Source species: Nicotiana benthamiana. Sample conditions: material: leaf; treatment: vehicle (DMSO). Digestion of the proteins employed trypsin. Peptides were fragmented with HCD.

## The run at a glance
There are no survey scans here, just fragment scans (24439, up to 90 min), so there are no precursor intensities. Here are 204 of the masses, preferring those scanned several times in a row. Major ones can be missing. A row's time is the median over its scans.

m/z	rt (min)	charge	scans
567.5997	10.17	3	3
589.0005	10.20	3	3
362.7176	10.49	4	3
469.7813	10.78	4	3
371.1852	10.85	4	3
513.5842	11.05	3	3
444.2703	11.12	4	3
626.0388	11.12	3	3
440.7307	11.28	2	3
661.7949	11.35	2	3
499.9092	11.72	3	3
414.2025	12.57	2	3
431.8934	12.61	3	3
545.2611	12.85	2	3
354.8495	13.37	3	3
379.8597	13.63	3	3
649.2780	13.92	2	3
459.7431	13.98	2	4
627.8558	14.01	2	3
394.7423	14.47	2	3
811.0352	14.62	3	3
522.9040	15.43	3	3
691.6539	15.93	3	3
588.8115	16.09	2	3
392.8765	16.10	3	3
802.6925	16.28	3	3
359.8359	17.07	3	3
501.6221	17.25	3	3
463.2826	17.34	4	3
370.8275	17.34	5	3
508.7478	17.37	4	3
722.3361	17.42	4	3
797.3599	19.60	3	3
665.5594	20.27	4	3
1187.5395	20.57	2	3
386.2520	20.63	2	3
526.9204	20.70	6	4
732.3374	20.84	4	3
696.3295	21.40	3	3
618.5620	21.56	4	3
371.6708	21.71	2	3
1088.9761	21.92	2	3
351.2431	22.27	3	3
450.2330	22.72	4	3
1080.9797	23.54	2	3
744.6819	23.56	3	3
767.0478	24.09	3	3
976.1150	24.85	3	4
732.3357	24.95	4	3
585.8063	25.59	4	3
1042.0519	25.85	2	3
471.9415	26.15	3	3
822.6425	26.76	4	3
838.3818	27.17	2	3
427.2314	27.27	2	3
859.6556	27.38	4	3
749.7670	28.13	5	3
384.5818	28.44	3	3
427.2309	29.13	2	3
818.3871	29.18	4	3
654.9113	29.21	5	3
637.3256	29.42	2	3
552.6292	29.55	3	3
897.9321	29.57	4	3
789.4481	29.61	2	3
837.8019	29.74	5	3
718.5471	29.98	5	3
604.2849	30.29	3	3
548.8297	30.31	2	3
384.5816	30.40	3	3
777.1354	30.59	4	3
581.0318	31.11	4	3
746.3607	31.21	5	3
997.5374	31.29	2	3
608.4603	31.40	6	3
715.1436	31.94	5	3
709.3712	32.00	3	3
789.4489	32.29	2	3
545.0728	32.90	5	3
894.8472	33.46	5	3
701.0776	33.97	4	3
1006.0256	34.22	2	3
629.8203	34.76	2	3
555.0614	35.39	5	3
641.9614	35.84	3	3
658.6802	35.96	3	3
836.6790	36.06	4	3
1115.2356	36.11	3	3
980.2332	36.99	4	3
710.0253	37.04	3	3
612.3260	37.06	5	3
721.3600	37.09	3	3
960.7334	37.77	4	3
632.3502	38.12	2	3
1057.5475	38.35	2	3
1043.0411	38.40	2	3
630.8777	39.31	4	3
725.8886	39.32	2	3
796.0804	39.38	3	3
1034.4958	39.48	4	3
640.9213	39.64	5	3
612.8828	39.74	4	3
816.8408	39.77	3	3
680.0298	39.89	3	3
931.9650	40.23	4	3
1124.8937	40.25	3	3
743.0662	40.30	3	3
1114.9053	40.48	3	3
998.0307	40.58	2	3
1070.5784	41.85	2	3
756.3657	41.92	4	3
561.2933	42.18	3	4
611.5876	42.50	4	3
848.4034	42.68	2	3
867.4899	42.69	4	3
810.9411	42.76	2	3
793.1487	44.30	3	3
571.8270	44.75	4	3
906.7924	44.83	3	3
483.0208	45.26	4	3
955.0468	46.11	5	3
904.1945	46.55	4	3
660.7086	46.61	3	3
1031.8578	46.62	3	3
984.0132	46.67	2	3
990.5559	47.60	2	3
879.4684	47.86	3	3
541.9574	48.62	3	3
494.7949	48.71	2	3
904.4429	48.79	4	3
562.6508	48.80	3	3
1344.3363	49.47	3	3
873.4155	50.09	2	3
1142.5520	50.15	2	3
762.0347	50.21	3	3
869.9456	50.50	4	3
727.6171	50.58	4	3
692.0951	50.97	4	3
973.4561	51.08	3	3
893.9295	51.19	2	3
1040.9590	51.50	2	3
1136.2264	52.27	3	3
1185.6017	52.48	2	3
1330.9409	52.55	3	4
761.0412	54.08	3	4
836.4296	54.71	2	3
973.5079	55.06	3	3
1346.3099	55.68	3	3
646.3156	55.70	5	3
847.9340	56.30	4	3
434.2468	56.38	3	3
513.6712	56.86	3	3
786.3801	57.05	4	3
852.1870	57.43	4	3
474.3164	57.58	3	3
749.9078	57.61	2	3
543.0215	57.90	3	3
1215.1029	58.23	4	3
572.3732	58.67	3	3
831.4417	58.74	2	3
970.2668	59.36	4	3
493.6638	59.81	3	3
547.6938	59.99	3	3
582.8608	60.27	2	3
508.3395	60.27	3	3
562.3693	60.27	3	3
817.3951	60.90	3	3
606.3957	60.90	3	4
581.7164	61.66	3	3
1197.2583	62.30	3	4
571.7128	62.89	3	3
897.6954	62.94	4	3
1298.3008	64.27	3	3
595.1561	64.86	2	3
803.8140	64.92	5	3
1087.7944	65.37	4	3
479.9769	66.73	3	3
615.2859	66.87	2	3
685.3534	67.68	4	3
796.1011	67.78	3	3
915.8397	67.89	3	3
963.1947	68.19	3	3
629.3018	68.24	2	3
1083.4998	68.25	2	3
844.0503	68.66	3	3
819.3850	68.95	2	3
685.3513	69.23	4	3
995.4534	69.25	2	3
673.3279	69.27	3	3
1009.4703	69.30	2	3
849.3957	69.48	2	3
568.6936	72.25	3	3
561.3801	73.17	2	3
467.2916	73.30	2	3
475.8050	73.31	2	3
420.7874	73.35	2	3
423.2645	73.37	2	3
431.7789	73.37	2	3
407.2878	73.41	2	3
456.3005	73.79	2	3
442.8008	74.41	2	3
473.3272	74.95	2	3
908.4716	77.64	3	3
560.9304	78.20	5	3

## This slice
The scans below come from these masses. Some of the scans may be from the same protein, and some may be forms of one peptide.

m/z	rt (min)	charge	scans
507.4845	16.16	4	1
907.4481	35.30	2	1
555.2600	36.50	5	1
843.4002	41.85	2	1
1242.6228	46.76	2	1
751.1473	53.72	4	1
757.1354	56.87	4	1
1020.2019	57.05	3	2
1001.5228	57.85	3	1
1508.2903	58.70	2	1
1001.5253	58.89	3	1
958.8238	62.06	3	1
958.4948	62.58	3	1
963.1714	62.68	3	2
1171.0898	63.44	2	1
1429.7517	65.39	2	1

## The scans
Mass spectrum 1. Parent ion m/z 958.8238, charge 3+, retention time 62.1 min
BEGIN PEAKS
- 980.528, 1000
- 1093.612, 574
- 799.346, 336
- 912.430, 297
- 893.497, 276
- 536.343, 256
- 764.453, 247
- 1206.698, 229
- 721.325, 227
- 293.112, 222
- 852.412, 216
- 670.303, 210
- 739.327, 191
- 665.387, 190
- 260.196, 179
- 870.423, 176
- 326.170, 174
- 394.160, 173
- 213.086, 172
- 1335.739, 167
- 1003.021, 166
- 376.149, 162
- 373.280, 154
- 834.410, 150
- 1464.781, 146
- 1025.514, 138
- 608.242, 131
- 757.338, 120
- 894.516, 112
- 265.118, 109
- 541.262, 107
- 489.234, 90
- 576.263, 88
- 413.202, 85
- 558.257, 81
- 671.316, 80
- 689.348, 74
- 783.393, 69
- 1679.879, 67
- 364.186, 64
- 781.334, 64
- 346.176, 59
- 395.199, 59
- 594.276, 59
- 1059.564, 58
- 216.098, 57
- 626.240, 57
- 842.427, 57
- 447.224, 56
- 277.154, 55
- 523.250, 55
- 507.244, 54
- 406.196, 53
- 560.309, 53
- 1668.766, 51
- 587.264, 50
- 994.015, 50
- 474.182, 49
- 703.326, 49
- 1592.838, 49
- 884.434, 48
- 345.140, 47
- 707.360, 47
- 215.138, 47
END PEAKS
Candidate: YETLSYLPDLSQEQ(deam)LLSEVEYLLK (98%)
Interpreted peaks: 213.086 is internal-PD | 215.138 is internal-TL | 216.098 is internal-SQ | 260.196 is y(2)+ | 265.118 is a(2)+ | 277.154 is internal-YL | 293.112 is b(2)+ | 326.170 is internal-LPD | 345.140 is internal-SQE | 346.176 is internal-LSY-H2O | 364.186 is internal-LSY | 373.280 is y(3)+ | 376.149 is b(3)-H2O+ | 394.160 is b(3)+ | 406.196 is internal-EYL | 413.202 is internal-PDLS | 474.182 is internal-SQEQ(deam) | 489.234 is b(4)-H2O+ | 507.244 is b(4)+ | 536.343 is y(4)+ | 541.262 is internal-PDLSQ | 576.263 is b(5)-H2O+ | 594.276 is b(5)+ | 665.387 is y(5)+ | 670.303 is internal-PDLSQE | 739.327 is b(6)-H2O+ | 757.338 is b(6)+ | 764.453 is y(6)+ | 842.427 is a(7)+ | 852.412 is b(7)-H2O+ | 870.423 is b(7)+ | 893.497 is y(7)+ | 980.528 is y(8)+ | 994.015 is y(17)-H2O++ | 1003.021 is y(17)++ | 1059.564 is y(18)++ | 1093.612 is y(9)+ | 1206.698 is y(10)+ | 1335.739 is y(11)+ | 1464.781 is y(12)+ | 1592.838 is y(13)+ | 1668.766 is b(14)+ | 1679.879 is y(14)+

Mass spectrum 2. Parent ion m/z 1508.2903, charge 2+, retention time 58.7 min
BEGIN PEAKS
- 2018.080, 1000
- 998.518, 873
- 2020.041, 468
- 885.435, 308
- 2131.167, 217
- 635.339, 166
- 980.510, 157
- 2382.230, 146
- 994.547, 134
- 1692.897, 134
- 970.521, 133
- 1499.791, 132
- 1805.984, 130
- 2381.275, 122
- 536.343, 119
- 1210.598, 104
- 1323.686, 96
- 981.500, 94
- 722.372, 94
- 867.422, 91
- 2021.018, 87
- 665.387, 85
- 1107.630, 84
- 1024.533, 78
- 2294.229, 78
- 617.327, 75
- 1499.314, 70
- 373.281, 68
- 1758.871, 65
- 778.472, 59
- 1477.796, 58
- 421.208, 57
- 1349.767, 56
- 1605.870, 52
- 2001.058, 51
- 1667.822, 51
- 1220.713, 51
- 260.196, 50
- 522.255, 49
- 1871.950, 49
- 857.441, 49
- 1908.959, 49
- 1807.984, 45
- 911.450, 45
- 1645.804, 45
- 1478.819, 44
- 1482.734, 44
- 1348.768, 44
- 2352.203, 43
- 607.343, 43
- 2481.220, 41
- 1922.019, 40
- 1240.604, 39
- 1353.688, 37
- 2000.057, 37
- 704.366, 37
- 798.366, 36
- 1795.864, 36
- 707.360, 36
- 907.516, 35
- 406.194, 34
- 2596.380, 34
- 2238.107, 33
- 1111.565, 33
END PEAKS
Candidate: unidentified

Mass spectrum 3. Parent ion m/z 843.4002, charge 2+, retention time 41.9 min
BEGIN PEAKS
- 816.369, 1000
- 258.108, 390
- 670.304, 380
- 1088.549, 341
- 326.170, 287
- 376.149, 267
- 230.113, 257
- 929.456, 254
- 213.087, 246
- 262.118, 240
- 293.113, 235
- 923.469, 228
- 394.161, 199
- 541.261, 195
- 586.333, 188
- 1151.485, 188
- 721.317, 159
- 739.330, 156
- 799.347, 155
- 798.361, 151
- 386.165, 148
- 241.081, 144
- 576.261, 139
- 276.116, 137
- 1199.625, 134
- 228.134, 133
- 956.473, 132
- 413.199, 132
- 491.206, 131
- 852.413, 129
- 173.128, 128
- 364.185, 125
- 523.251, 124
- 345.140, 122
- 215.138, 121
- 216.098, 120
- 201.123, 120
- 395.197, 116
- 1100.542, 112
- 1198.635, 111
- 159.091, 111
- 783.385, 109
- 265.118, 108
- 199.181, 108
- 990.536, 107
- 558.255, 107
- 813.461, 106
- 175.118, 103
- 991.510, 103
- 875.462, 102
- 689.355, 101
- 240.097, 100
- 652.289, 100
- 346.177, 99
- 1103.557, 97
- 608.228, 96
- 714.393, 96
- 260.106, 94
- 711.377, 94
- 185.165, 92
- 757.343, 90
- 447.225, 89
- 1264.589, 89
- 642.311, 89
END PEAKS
Relative to scan 1, the neutral mass is about 1188.66 Da lighter. The peaks in common include that scan's b(2)+, b(3)+ and b(6)+. Moved by the same mass: scan 1's y(12)+ to 276.116 (y(2)+ here), y(14)+ to 491.206 (y(4)+ here).
Candidate: YETLSYLPDLSQEQ (90%)
Interpreted peaks: 258.108 is y(2)-H2O+ | 265.118 is a(2)+ | 276.116 is y(2)+ | 293.113 is b(2)+ | 326.170 is internal-LPD | 345.140 is internal-SQE | 346.177 is internal-LSY-H2O | 364.185 is internal-LSY | 376.149 is b(3)-H2O+ | 386.165 is y(3)-H2O+ | 394.161 is b(3)+ | 491.206 is y(4)+ | 541.261 is internal-PDLSQ | 576.261 is b(5)-H2O+ | 670.304 is internal-PDLSQE | 739.330 is b(6)-H2O+ | 757.343 is b(6)+ | 798.361 is y(7)-H2O+ | 799.347 is y(7)-NH3+ | 816.369 is y(7)+ | 852.413 is b(7)-H2O+ | 929.456 is y(8)+ | 1264.589 is b(11)-H2O+

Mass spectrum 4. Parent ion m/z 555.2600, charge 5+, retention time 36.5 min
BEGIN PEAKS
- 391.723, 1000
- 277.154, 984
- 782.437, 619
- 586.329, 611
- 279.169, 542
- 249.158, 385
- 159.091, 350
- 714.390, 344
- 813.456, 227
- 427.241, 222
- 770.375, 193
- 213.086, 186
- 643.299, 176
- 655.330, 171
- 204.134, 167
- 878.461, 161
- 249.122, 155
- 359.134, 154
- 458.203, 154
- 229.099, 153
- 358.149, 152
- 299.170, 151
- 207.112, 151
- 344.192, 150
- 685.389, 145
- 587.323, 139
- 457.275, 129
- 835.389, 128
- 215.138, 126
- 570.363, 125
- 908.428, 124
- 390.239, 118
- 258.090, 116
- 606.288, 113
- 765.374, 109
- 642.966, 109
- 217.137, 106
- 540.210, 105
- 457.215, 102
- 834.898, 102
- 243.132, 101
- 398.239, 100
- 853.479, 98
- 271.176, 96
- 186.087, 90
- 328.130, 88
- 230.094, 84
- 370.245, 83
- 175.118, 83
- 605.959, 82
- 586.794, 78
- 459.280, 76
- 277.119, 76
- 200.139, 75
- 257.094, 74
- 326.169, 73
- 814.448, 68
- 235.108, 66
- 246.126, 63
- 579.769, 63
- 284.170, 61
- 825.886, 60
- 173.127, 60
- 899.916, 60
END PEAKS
Candidate: N(deam)GWVPC(cam)LEFETEHGFVYREHHK (80%)
Interpreted peaks: 159.091 is imm W | 284.170 is y(2)+ | 359.134 is b(3)+ | 458.203 is b(4)+ | 586.794 is y(9)++ | 605.959 is y(14)+++ | 655.330 is y(10)++ | 770.375 is y(12)++ | 825.886 is y(13)-H2O++ | 834.898 is y(13)++ | 899.916 is y(14)-NH3++ | 908.428 is y(14)++

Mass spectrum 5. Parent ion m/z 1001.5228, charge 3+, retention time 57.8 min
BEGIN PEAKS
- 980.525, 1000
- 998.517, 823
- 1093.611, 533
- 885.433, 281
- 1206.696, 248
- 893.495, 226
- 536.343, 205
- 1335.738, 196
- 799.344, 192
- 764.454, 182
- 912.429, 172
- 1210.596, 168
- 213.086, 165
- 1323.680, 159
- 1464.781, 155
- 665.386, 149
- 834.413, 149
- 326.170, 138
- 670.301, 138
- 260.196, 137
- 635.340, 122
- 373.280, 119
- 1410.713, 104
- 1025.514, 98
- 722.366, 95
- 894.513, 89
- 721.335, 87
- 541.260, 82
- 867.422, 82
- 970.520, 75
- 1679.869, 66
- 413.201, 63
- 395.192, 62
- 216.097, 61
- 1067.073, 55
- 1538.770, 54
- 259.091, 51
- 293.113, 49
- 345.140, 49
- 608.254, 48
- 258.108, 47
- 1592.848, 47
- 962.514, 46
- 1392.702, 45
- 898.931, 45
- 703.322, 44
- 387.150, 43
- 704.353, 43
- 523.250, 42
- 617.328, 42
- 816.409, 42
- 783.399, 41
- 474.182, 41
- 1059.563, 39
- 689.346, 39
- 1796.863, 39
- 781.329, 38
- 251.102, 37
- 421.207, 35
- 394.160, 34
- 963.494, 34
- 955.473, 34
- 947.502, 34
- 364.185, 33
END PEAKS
Compared with scan 1, the neutral mass is about 128.10 Da heavier. Recurring here: that scan's y(8)+, y(9)+, y(10)+, y(11)+, y(12)+, y(13)+, y(14)+ and y(18)++. Moved by the same mass: that scan's b(2)+ to 421.207 (b(3)+ here), b(4)+ to 635.340 (b(5)+ here), b(5)+ to 722.366 (b(6)+ here), b(6)+ to 885.433 (b(7)+ here), b(7)+ to 998.517 (b(8)+ here).
Candidate: KYETLSYLPDLSQEQ(deam)LLSEVEYLLK (99%)
Interpreted peaks: 213.086 is internal-PD | 216.097 is internal-SQ | 251.102 is internal-SY | 258.108 is internal-QE | 259.091 is internal-EQ(deam) | 260.196 is y(2)+ | 293.113 is internal-YE | 326.170 is internal-LPD | 345.140 is internal-SQE | 364.185 is internal-LSY | 373.280 is y(3)+ | 387.150 is internal-QEQ(deam) | 394.160 is internal-YET | 413.201 is internal-PDLS | 421.207 is b(3)+ | 474.182 is internal-SQEQ(deam) | 536.343 is y(4)+ | 541.260 is internal-PDLSQ | 617.328 is b(5)-H2O+ | 635.340 is b(5)+ | 665.386 is y(5)+ | 670.301 is internal-PDLSQE | 704.353 is b(6)-H2O+ | 722.366 is b(6)+ | 764.454 is y(6)+ | 834.413 is b(14)++ | 867.422 is b(7)-H2O+ | 885.433 is b(7)+ | 893.495 is y(7)+ | 898.931 is b(15)++ | 955.473 is b(16)++ | 962.514 is y(8)-H2O+ | 963.494 is y(8)-NH3+ | 970.520 is a(8)+ | 980.525 is y(8)+ | 998.517 is b(8)+ | 1059.563 is y(18)++ | 1093.611 is y(9)+ | 1206.696 is y(10)+ | 1210.596 is b(10)+ | 1323.680 is b(11)+ | 1335.738 is y(11)+ | 1392.702 is b(12)-H2O+ | 1410.713 is b(12)+ | 1464.781 is y(12)+ | 1538.770 is b(13)+ | 1592.848 is y(13)+ | 1679.869 is y(14)+ | 1796.863 is b(15)+

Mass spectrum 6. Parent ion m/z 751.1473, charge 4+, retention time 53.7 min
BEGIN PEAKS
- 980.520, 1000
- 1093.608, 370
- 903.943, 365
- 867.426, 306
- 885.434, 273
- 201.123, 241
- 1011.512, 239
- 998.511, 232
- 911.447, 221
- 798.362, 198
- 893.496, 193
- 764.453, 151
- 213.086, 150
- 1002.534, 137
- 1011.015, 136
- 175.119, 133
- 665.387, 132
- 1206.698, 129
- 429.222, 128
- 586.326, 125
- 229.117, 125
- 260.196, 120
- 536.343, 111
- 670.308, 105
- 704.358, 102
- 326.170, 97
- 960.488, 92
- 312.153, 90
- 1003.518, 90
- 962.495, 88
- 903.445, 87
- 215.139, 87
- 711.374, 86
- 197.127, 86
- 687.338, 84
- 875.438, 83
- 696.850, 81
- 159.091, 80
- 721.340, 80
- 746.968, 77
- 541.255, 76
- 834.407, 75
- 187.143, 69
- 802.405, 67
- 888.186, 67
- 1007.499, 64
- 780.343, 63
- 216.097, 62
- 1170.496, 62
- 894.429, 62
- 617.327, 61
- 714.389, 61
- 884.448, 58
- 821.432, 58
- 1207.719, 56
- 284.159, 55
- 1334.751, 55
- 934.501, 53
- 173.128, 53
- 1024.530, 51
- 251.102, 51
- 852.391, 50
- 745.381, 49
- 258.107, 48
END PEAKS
Compared with scan 5, the neutral mass is about 0.99 Da lighter. The peaks in common include that scan's y(2)+, y(4)+, y(5)+, y(6)+, y(7)+, y(8)+, y(9)+ and y(10)+. Shifted by that mass: that scan's y(11)+ to 1334.751.
Candidate: KYETLSYLPDLSQEQLLSEVEYLLK (99%)
Interpreted peaks: 173.128 is internal-LS-CO | 187.143 is y(3)++ | 197.127 is internal-TL-H2O | 201.123 is internal-LS | 213.086 is internal-PD | 215.139 is internal-TL | 216.097 is internal-SQ | 229.117 is internal-DL | 251.102 is internal-SY | 258.107 is internal-QE | 260.196 is y(2)+ | 326.170 is internal-LPD | 536.343 is y(4)+ | 617.327 is b(5)-H2O+ | 665.387 is y(5)+ | 696.850 is b(12)-H2O++ | 704.358 is b(6)-H2O+ | 764.453 is y(6)+ | 834.407 is b(14)++ | 867.426 is b(7)-H2O+ | 885.434 is b(7)+ | 893.496 is y(7)+ | 980.520 is y(8)+ | 998.511 is b(8)+ | 1002.534 is y(17)++ | 1011.512 is b(17)++ | 1093.608 is y(9)+ | 1206.698 is y(10)+ | 1334.751 is y(11)+

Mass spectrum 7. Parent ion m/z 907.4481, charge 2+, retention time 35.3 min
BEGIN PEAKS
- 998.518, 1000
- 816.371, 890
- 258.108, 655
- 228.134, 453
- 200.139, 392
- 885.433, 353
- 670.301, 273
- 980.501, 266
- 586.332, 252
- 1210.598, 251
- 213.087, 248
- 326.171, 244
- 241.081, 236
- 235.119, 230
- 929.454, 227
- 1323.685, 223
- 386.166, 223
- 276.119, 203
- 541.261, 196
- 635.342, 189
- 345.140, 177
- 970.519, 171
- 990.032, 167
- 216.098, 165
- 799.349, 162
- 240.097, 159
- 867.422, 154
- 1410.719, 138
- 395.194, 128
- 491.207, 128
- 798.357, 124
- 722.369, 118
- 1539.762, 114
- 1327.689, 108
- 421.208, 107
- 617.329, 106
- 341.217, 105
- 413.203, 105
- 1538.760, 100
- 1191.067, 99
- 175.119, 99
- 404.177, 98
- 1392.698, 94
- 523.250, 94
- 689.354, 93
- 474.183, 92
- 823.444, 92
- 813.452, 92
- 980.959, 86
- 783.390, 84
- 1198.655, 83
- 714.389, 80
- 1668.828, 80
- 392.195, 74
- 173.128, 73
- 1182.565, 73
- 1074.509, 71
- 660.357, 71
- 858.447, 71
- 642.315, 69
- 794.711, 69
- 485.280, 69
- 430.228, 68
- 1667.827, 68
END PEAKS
Compared with scan 3, this peptide measures about 128.10 Da heavier. The peaks in common include scan 3's y(2)+, y(4)+, y(7)+ and y(8)+. Moved by the same mass: scan 3's b(2)+ to 421.208 (b(3)+ here), b(6)+ to 885.433 (b(7)+ here).
Candidate: KYETLSYLPDLSQEQ (99%)
Interpreted peaks: 213.087 is internal-PD | 216.098 is internal-SQ | 258.108 is y(2)-H2O+ | 276.119 is y(2)+ | 326.171 is internal-LPD | 345.140 is internal-SQE | 386.166 is y(3)-H2O+ | 404.177 is y(3)+ | 413.203 is internal-PDLS | 421.208 is b(3)+ | 474.183 is y(4)-NH3+ | 491.207 is y(4)+ | 541.261 is internal-PDLSQ | 617.329 is b(5)-H2O+ | 635.342 is b(5)+ | 670.301 is internal-PDLSQE | 722.369 is b(6)+ | 798.357 is y(7)-H2O+ | 799.349 is y(7)-NH3+ | 816.371 is y(7)+ | 867.422 is b(7)-H2O+ | 885.433 is b(7)+ | 929.454 is y(8)+ | 970.519 is a(8)+ | 980.501 is b(8)-H2O+ | 998.518 is b(8)+ | 1074.509 is y(9)-H2O+ | 1210.598 is b(10)+ | 1323.685 is b(11)+ | 1392.698 is b(12)-H2O+ | 1410.719 is b(12)+ | 1538.760 is b(13)+ | 1539.762 is b(13)+ isotope | 1667.827 is b(14)+ | 1668.828 is b(14)+ isotope

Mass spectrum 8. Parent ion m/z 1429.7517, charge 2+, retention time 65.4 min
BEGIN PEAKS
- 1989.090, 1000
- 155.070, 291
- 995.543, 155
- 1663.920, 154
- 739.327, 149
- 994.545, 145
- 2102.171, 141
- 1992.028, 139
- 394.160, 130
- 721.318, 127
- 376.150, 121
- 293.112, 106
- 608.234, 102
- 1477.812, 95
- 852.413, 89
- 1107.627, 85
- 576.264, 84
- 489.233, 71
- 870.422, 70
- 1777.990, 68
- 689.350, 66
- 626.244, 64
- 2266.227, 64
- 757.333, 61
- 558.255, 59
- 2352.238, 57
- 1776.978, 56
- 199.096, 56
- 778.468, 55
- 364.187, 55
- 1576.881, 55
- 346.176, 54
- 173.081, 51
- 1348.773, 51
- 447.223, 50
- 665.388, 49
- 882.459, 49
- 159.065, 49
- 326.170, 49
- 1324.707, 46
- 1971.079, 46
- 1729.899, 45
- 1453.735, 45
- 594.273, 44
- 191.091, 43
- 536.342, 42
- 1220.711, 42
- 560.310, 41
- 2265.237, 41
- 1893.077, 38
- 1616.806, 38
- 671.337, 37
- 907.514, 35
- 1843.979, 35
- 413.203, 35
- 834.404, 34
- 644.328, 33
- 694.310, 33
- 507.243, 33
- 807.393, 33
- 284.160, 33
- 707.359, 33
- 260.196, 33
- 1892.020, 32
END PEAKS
Candidate: YETLSYLPDLSVEQLLSEIEYLLK (99%)
Interpreted peaks: 260.196 is y(2)+ | 293.112 is b(2)+ | 326.170 is internal-LPD | 346.176 is internal-LSY-H2O | 364.187 is internal-LSY | 376.150 is b(3)-H2O+ | 394.160 is b(3)+ | 413.203 is internal-PDLS | 489.233 is b(4)-H2O+ | 507.243 is b(4)+ | 536.342 is y(4)+ | 576.264 is b(5)-H2O+ | 594.273 is b(5)+ | 665.388 is y(5)+ | 739.327 is b(6)-H2O+ | 757.333 is b(6)+ | 778.468 is y(6)+ | 852.413 is b(7)-H2O+ | 870.422 is b(7)+ | 907.514 is y(7)+ | 994.545 is y(8)+ | 995.543 is y(8)+ isotope | 1107.627 is y(9)+ | 1220.711 is y(10)+ | 1348.773 is y(11)+ | 1477.812 is y(12)+ | 1576.881 is y(13)+ | 1663.920 is y(14)+ | 1776.978 is y(15)+ | 1777.990 is y(15)+ isotope | 1892.020 is y(16)+ | 1971.079 is y(17)-H2O+ | 1989.090 is y(17)+ | 2102.171 is y(18)+ | 2265.237 is y(19)+ | 2266.227 is y(19)+ isotope | 2352.238 is y(20)+

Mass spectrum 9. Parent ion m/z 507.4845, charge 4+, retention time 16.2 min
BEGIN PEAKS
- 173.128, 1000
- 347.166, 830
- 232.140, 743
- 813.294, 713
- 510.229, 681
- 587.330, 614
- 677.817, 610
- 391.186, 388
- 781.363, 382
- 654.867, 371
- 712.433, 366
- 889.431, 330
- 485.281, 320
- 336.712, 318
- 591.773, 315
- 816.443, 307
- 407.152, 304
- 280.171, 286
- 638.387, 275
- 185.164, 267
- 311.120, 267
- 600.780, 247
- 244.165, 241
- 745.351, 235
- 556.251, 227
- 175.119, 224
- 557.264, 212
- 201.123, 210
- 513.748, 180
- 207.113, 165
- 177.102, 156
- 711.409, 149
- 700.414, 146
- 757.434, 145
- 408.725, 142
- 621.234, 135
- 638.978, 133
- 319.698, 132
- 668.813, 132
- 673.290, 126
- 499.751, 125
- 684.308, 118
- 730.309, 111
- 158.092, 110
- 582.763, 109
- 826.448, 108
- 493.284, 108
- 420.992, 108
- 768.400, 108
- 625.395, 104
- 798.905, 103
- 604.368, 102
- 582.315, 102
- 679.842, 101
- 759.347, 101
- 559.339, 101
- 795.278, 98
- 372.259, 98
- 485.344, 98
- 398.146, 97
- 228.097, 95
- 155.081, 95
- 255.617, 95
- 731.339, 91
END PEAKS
Candidate: GFVYREHHSSPGYYDGR (99%)
Interpreted peaks: 158.092 is y(1)-NH3+ | 175.119 is y(1)+ | 177.102 is a(2)+ | 232.140 is y(2)+ | 255.617 is y(4)++ | 347.166 is y(3)+ | 510.229 is y(4)+ | 513.748 is b(8)++ | 557.264 is b(9)++ | 591.773 is b(10)-H2O++ | 600.780 is b(10)++ | 668.813 is b(12)-H2O++ | 673.290 is y(5)+ | 677.817 is b(12)++ | 730.309 is y(6)+ | 759.347 is b(13)++ | 889.431 is b(7)+

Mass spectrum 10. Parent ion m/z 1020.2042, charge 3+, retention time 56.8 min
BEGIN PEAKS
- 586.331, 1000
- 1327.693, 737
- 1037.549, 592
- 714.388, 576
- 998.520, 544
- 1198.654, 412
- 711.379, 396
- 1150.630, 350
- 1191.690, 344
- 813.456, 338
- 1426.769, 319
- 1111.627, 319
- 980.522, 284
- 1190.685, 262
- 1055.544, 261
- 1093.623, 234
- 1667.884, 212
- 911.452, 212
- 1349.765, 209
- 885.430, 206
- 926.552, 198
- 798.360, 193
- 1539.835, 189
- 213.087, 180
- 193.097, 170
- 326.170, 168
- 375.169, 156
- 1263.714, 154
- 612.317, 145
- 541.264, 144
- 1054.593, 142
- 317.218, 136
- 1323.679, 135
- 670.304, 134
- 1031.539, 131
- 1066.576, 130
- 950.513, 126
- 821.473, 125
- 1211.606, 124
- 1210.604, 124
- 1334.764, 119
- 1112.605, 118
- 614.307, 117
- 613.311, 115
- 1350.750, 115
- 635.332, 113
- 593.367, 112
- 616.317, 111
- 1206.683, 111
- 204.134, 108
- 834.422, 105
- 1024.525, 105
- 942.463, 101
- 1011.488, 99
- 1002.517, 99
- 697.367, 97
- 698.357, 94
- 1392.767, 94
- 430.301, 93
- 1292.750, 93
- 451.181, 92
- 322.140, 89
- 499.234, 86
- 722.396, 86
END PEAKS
Candidate: not identified

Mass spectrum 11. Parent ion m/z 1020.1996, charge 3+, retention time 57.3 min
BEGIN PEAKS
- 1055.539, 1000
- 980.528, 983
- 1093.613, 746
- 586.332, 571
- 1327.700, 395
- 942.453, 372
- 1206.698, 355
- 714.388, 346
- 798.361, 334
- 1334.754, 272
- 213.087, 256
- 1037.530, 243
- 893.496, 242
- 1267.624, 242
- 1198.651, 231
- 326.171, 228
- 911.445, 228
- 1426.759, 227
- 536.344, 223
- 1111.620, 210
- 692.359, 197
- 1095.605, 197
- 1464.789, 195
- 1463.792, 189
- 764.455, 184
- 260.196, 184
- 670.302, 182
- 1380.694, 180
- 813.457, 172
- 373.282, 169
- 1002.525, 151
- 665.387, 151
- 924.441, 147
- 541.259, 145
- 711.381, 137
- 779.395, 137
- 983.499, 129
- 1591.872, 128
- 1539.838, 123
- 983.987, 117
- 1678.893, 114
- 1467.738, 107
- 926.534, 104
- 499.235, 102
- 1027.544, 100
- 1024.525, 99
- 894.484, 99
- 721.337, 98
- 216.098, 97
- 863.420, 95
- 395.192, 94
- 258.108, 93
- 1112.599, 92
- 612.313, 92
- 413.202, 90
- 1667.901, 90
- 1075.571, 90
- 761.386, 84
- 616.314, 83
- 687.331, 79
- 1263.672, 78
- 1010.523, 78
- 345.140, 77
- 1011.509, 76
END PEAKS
Candidate: (cam)-KYETLSYLPDLSQEQLLSEVEYLLK (35%); or K(cam)YETLSYLPDLSQEQLLSEVEYLLK (25%); or KYE(cam)TLSYLPDLSQEQLLSEVEYLLK (5%)
Interpreted peaks, assuming the first: 213.087 is internal-PD | 216.098 is internal-SQ | 258.108 is internal-QE | 260.196 is y(2)+ | 326.171 is internal-LPD | 345.140 is internal-SQE | 373.282 is y(3)+ | 413.202 is internal-PDLS | 536.344 is y(4)+ | 541.259 is internal-PDLSQ | 665.387 is y(5)+ | 670.302 is internal-PDLSQE | 692.359 is b(5)+ | 761.386 is b(6)-H2O+ | 764.455 is y(6)+ | 779.395 is b(6)+ | 893.496 is y(7)+ | 924.441 is b(7)-H2O+ | 942.453 is b(7)+ | 980.528 is y(8)+ | 983.499 is b(16)++ | 1002.525 is y(17)++ | 1027.544 is a(8)+ | 1037.530 is b(8)-H2O+ | 1055.539 is b(8)+ | 1093.613 is y(9)+ | 1206.698 is y(10)+ | 1267.624 is b(10)+ | 1334.754 is y(11)+ | 1380.694 is b(11)+ | 1463.792 is y(12)+ | 1464.789 is y(12)+ isotope | 1467.738 is b(12)+ | 1591.872 is y(13)+ | 1678.893 is y(14)+

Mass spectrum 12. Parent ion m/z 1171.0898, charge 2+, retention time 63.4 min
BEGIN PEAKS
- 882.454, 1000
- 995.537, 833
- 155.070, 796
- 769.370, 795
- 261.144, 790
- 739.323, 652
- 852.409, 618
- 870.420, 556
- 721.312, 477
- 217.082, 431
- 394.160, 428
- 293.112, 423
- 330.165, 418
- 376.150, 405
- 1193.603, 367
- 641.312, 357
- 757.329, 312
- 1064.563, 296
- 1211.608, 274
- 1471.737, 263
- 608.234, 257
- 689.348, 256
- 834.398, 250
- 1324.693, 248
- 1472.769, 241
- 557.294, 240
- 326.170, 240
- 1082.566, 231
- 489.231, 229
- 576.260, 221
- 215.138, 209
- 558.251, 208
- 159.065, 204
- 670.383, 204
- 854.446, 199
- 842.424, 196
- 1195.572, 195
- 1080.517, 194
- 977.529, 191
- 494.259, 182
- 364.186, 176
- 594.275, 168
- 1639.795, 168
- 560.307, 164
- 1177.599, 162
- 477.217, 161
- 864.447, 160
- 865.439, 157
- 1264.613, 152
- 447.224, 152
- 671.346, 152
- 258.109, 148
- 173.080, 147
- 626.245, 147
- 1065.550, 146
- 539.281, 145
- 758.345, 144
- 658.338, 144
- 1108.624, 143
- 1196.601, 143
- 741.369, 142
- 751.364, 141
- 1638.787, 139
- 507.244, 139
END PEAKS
Compared with scan 8, the neutral mass is about 517.32 Da lighter. The peaks in common include that scan's b(2)+, b(3)+, b(4)+, b(5)+, b(6)+ and b(7)+. Moved by the same mass: scan 8's y(6)+ to 261.144 (y(2)+ here), y(8)+ to 477.217 (y(4)+ here), y(17)+ to 1471.737 (y(13)+ here).
Candidate: YETLSYLPDLSVEQLLSEIE (99%)
Interpreted peaks: 261.144 is y(2)+ | 293.112 is b(2)+ | 326.170 is internal-LPD | 330.165 is internal-LSE | 364.186 is internal-LSY | 376.150 is b(3)-H2O+ | 394.160 is b(3)+ | 477.217 is y(4)+ | 489.231 is b(4)-H2O+ | 507.244 is b(4)+ | 576.260 is b(5)-H2O+ | 594.275 is b(5)+ | 641.312 is internal-PDLSVE | 739.323 is b(6)-H2O+ | 757.329 is b(6)+ | 842.424 is a(7)+ | 852.409 is b(7)-H2O+ | 870.420 is b(7)+ | 1195.572 is b(10)+ | 1264.613 is b(11)-H2O+ | 1471.737 is y(13)+ | 1638.787 is b(14)+ | 1639.795 is b(14)+ isotope

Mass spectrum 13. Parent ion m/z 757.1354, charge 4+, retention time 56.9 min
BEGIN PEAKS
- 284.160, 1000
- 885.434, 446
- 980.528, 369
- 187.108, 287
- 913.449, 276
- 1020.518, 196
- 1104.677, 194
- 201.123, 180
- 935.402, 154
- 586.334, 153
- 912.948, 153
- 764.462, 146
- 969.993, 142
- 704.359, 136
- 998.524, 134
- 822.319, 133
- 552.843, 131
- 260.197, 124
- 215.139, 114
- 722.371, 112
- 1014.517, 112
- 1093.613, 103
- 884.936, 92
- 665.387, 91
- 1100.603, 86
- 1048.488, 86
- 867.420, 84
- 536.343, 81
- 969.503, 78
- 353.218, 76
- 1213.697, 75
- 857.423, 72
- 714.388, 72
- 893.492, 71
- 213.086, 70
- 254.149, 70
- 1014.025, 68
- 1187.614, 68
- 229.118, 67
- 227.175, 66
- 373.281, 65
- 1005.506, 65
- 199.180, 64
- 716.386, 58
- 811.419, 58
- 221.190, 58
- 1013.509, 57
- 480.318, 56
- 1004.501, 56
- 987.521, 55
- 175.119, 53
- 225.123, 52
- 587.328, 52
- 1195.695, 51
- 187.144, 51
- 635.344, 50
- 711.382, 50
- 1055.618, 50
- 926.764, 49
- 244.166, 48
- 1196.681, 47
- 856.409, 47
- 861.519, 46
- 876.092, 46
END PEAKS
Compared with scan 6, this peptide measures about 23.95 Da heavier. The peaks in common include scan 6's y(2)+, y(3)++, y(4)+, y(5)+, y(6)+, y(7)+, y(8)+ and y(9)+. Shifted by that mass, divided by the ion's charge: that scan's y(17)++ to 1014.517.
Candidate: KYETLSYLPDLSQEQLLSEVEYLLK with an aluminium ion in place of three protons (+23.958 Da) (unlocalised) (90%)
Interpreted peaks: 187.144 is y(3)++ | 260.197 is y(2)+ | 373.281 is y(3)+ | 536.343 is y(4)+ | 635.344 is b(5)+ | 665.387 is y(5)+ | 704.359 is b(6)-H2O+ | 722.371 is b(6)+ | 764.462 is y(6)+ | 867.420 is b(7)-H2O+ | 885.434 is b(7)+ | 893.492 is y(7)+ | 980.528 is y(8)+ | 998.524 is b(8)+ | 1005.506 is y(17)-H2O++ | 1014.517 is y(17)++ | 1093.613 is y(9)+

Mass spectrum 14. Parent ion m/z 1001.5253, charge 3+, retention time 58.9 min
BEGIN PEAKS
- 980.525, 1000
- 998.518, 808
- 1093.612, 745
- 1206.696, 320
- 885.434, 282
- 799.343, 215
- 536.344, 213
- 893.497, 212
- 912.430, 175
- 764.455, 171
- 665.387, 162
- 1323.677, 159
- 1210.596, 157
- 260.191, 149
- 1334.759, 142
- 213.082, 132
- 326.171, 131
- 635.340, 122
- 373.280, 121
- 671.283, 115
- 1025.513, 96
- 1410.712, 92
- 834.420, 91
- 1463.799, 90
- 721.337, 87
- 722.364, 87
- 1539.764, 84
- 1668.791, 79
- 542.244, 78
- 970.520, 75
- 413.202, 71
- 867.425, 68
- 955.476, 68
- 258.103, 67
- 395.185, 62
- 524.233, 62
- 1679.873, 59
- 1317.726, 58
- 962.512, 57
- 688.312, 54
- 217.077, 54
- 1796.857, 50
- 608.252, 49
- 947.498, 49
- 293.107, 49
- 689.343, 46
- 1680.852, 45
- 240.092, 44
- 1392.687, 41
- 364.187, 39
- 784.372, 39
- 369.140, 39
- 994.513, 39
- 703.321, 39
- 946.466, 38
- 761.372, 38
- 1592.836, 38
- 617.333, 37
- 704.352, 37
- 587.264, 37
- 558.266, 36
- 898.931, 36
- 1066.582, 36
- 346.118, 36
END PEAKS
The same precursor as scan 5. A modification may sit on another residue here, which would move the fragments between the two sites. The peaks in common include scan 5's y(5)+, y(6)+, y(7)+, y(8)+, y(9)+, y(10)+, y(13)+ and y(14)+.
Candidate: KYETLSYLPDLSQ(deam)EQLLSEVEYLLK (99%)
Interpreted peaks: 326.171 is internal-LPD | 364.187 is internal-LSY | 373.280 is y(3)+ | 413.202 is internal-PDLS | 536.344 is y(4)+ | 542.244 is internal-PDLSQ(deam) | 617.333 is b(5)-H2O+ | 635.340 is b(5)+ | 665.387 is y(5)+ | 671.283 is internal-PDLSQ(deam)E | 722.364 is b(6)+ | 761.372 is b(13)-H2O++ | 764.455 is y(6)+ | 867.425 is b(7)-H2O+ | 885.434 is b(7)+ | 893.497 is y(7)+ | 898.931 is b(15)++ | 946.466 is b(16)-H2O++ | 955.476 is b(16)++ | 962.512 is y(8)-H2O+ | 970.520 is a(8)+ | 980.525 is y(8)+ | 994.513 is y(17)-NH3++ | 998.518 is b(8)+ | 1093.612 is y(9)+ | 1206.696 is y(10)+ | 1210.596 is b(10)+ | 1317.726 is y(11)-NH3+ | 1323.677 is b(11)+ | 1334.759 is y(11)+ | 1410.712 is b(12)+ | 1463.799 is y(12)+ | 1539.764 is b(13)+ | 1592.836 is y(13)+ | 1668.791 is b(14)+ | 1679.873 is y(14)+ | 1796.857 is b(15)+

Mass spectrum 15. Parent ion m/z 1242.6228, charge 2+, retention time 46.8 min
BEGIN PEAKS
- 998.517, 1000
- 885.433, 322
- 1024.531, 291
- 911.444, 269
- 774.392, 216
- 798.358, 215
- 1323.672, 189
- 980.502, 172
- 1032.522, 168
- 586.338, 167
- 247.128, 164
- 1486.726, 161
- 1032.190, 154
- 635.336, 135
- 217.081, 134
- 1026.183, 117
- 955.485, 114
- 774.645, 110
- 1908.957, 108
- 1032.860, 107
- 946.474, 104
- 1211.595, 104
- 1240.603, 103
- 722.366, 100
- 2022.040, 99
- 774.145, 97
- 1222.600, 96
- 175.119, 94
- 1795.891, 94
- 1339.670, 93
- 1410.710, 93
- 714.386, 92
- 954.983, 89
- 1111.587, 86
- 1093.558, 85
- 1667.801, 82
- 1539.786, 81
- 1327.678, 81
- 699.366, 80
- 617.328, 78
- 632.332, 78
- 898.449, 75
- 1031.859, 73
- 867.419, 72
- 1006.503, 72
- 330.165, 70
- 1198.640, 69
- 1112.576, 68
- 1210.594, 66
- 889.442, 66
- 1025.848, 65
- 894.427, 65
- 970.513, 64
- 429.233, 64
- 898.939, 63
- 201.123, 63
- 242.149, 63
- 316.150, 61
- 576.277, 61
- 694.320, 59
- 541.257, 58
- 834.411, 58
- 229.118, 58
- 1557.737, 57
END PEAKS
Against scan 6, this peptide measures about 517.33 Da lighter. Shared peaks include scan 6's b(7)+, b(8)+ and b(14)++. Shifted by that mass: that scan's y(6)+ to 247.128 (y(2)+ here), y(9)+ to 576.277 (y(5)+ here).
Candidate: KYETLSYLPDLSQEQLLSEVE (99%)
Interpreted peaks: 201.123 is internal-LS | 217.081 is internal-SE | 229.118 is y(2)-H2O+ | 242.149 is internal-QL | 247.128 is y(2)+ | 316.150 is internal-DLS | 330.165 is internal-LSE | 429.233 is internal-LSEV | 541.257 is internal-PDLSQ | 576.277 is y(5)+ | 617.328 is b(5)-H2O+ | 635.336 is b(5)+ | 722.366 is b(6)+ | 834.411 is b(14)++ | 867.419 is b(7)-H2O+ | 885.433 is b(7)+ | 889.442 is b(15)-H2O++ | 898.449 is b(15)++ | 946.474 is y(8)+ | 954.983 is b(16)++ | 955.485 is b(16)++ isotope | 980.502 is b(8)-H2O+ | 998.517 is b(8)+ | 1210.594 is b(10)+ | 1323.672 is b(11)+ | 1410.710 is b(12)+ | 1486.726 is y(13)+ | 1667.801 is b(14)+ | 1795.891 is b(15)+ | 1908.957 is b(16)+ | 2022.040 is b(17)+

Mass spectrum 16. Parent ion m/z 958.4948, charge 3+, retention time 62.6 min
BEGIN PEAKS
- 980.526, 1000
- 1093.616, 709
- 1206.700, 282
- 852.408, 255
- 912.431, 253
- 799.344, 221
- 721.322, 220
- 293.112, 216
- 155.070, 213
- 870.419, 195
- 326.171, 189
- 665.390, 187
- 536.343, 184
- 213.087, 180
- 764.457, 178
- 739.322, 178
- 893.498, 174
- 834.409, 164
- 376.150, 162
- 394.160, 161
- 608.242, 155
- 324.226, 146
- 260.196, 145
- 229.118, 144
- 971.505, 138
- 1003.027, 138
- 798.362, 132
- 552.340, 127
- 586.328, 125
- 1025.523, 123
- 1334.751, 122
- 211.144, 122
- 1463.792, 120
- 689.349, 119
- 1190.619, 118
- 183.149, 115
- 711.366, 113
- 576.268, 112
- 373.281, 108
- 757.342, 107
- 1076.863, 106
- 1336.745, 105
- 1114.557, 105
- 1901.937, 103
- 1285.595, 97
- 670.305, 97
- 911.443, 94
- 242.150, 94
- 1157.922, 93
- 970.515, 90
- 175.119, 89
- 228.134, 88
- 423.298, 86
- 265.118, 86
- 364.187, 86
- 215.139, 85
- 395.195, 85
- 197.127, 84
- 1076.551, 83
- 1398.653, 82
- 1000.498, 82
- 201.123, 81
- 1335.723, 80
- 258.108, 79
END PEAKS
Against scan 1, this peptide measures about 0.99 Da lighter. Recurring here: that scan's y(3)+, y(4)+, y(5)+, y(6)+, y(7)+, y(8)+, y(9)+ and y(10)+. Moved by the same mass: scan 1's y(11)+ to 1334.751, y(12)+ to 1463.792.
Candidate: YETLSYLPDLSQEQLLSEVEYLLK (99%)
Interpreted peaks: 183.149 is internal-LP-CO | 197.127 is internal-TL-H2O | 201.123 is internal-LS | 211.144 is internal-LP | 213.087 is internal-PD | 215.139 is internal-TL | 229.118 is internal-DL | 242.150 is internal-QL | 258.108 is internal-QE | 260.196 is y(2)+ | 265.118 is a(2)+ | 293.112 is b(2)+ | 326.171 is internal-LPD | 364.187 is internal-LSY | 373.281 is y(3)+ | 376.150 is b(3)-H2O+ | 394.160 is b(3)+ | 536.343 is y(4)+ | 576.268 is b(5)-H2O+ | 665.390 is y(5)+ | 670.305 is internal-PDLSQE | 739.322 is b(6)-H2O+ | 757.342 is b(6)+ | 764.457 is y(6)+ | 852.408 is b(7)-H2O+ | 870.419 is b(7)+ | 893.498 is y(7)+ | 980.526 is y(8)+ | 1093.616 is y(9)+ | 1206.700 is y(10)+ | 1334.751 is y(11)+ | 1463.792 is y(12)+

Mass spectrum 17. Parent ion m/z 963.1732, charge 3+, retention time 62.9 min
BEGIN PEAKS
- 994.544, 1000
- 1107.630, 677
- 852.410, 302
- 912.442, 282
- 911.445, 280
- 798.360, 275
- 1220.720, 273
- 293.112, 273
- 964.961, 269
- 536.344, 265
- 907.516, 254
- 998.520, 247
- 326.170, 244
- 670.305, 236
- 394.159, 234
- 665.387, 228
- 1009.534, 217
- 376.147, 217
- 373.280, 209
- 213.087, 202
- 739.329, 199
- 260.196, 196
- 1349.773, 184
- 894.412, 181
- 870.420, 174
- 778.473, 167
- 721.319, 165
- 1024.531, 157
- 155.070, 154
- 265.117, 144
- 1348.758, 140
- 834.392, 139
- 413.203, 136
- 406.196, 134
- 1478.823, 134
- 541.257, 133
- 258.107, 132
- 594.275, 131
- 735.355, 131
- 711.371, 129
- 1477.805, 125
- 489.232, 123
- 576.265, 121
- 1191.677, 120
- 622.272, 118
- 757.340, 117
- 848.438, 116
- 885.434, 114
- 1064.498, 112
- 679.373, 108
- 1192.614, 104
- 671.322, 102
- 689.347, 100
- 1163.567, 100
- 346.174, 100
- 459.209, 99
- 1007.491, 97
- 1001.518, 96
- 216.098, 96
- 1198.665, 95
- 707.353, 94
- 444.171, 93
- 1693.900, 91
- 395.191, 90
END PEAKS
Candidate: YETLSYLPDLSQEQLLSE(me)VEYLLK (50%); or YETLSYLPDLSQEQLLSEVE(me)YLLK (20%)
Interpreted peaks, assuming the first: 213.087 is internal-PD | 216.098 is internal-SQ | 258.107 is internal-QE | 260.196 is y(2)+ | 265.117 is a(2)+ | 293.112 is b(2)+ | 326.170 is internal-LPD | 373.280 is y(3)+ | 376.147 is b(3)-H2O+ | 394.159 is b(3)+ | 406.196 is internal-EYL | 413.203 is internal-PDLS | 459.209 is internal-SE(me)VE | 489.232 is b(4)-H2O+ | 536.344 is y(4)+ | 541.257 is internal-PDLSQ | 576.265 is b(5)-H2O+ | 594.275 is b(5)+ | 665.387 is y(5)+ | 670.305 is internal-PDLSQE | 739.329 is b(6)-H2O+ | 757.340 is b(6)+ | 852.410 is b(7)-H2O+ | 870.420 is b(7)+ | 907.516 is y(7)+ | 994.544 is y(8)+ | 1009.534 is y(17)++ | 1064.498 is b(9)-H2O+ | 1107.630 is y(9)+ | 1220.720 is y(10)+ | 1348.758 is y(11)+ | 1349.773 is y(11)+ isotope | 1477.805 is y(12)+

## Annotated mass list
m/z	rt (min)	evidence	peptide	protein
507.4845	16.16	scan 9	GFVYREHHSSPGYYDGR	a variant or close relative of RBCS1
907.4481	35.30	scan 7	KYETLSYLPDLSQEQ	RBCS1
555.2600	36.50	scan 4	N(deam)GWVPC(cam)LEFETEHGFVYREHHK (uncertain)	a variant or close relative of RBCS1, if the peptide is right
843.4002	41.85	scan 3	YETLSYLPDLSQEQ	RBCS1
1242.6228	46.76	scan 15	KYETLSYLPDLSQEQLLSEVE	RBCS1
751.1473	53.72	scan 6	KYETLSYLPDLSQEQLLSEVEYLLK	RBCS1
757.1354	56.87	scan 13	KYETLSYLPDLSQEQLLSEVEYLLK plus an aluminium ion in place of three protons (+23.958 Da), site not determined	RBCS1
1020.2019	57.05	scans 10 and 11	(cam)-KYETLSYLPDLSQEQLLSEVEYLLK (only a guess)	RBCS1, if the peptide is right
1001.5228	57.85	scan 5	KYETLSYLPDLSQEQ(deam)LLSEVEYLLK	RBCS1
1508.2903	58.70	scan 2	not assigned	-
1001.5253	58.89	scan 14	KYETLSYLPDLSQ(deam)EQLLSEVEYLLK	RBCS1
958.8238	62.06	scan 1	YETLSYLPDLSQEQ(deam)LLSEVEYLLK	RBCS1
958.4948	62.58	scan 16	YETLSYLPDLSQEQLLSEVEYLLK	RBCS1
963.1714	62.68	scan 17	YETLSYLPDLSQEQLLSE(me)VEYLLK (only a guess)	RBCS1, if the peptide is right
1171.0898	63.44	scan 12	YETLSYLPDLSVEQLLSEIE	a variant or close relative of RBCS1
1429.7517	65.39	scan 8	YETLSYLPDLSVEQLLSEIEYLLK	a variant or close relative of RBCS1

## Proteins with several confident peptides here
- Scans 1, 3, 5, 6, 7, 8, 9, 12, 13, 14, 15 and 16: 8 peptides of Ribulose bisphosphate carboxylase small subunit, chloroplastic 1 (RBCS1, P69250, Nicotiana sylvestris) or of its close relatives. Scans 4, 11 and 17 may belong here too.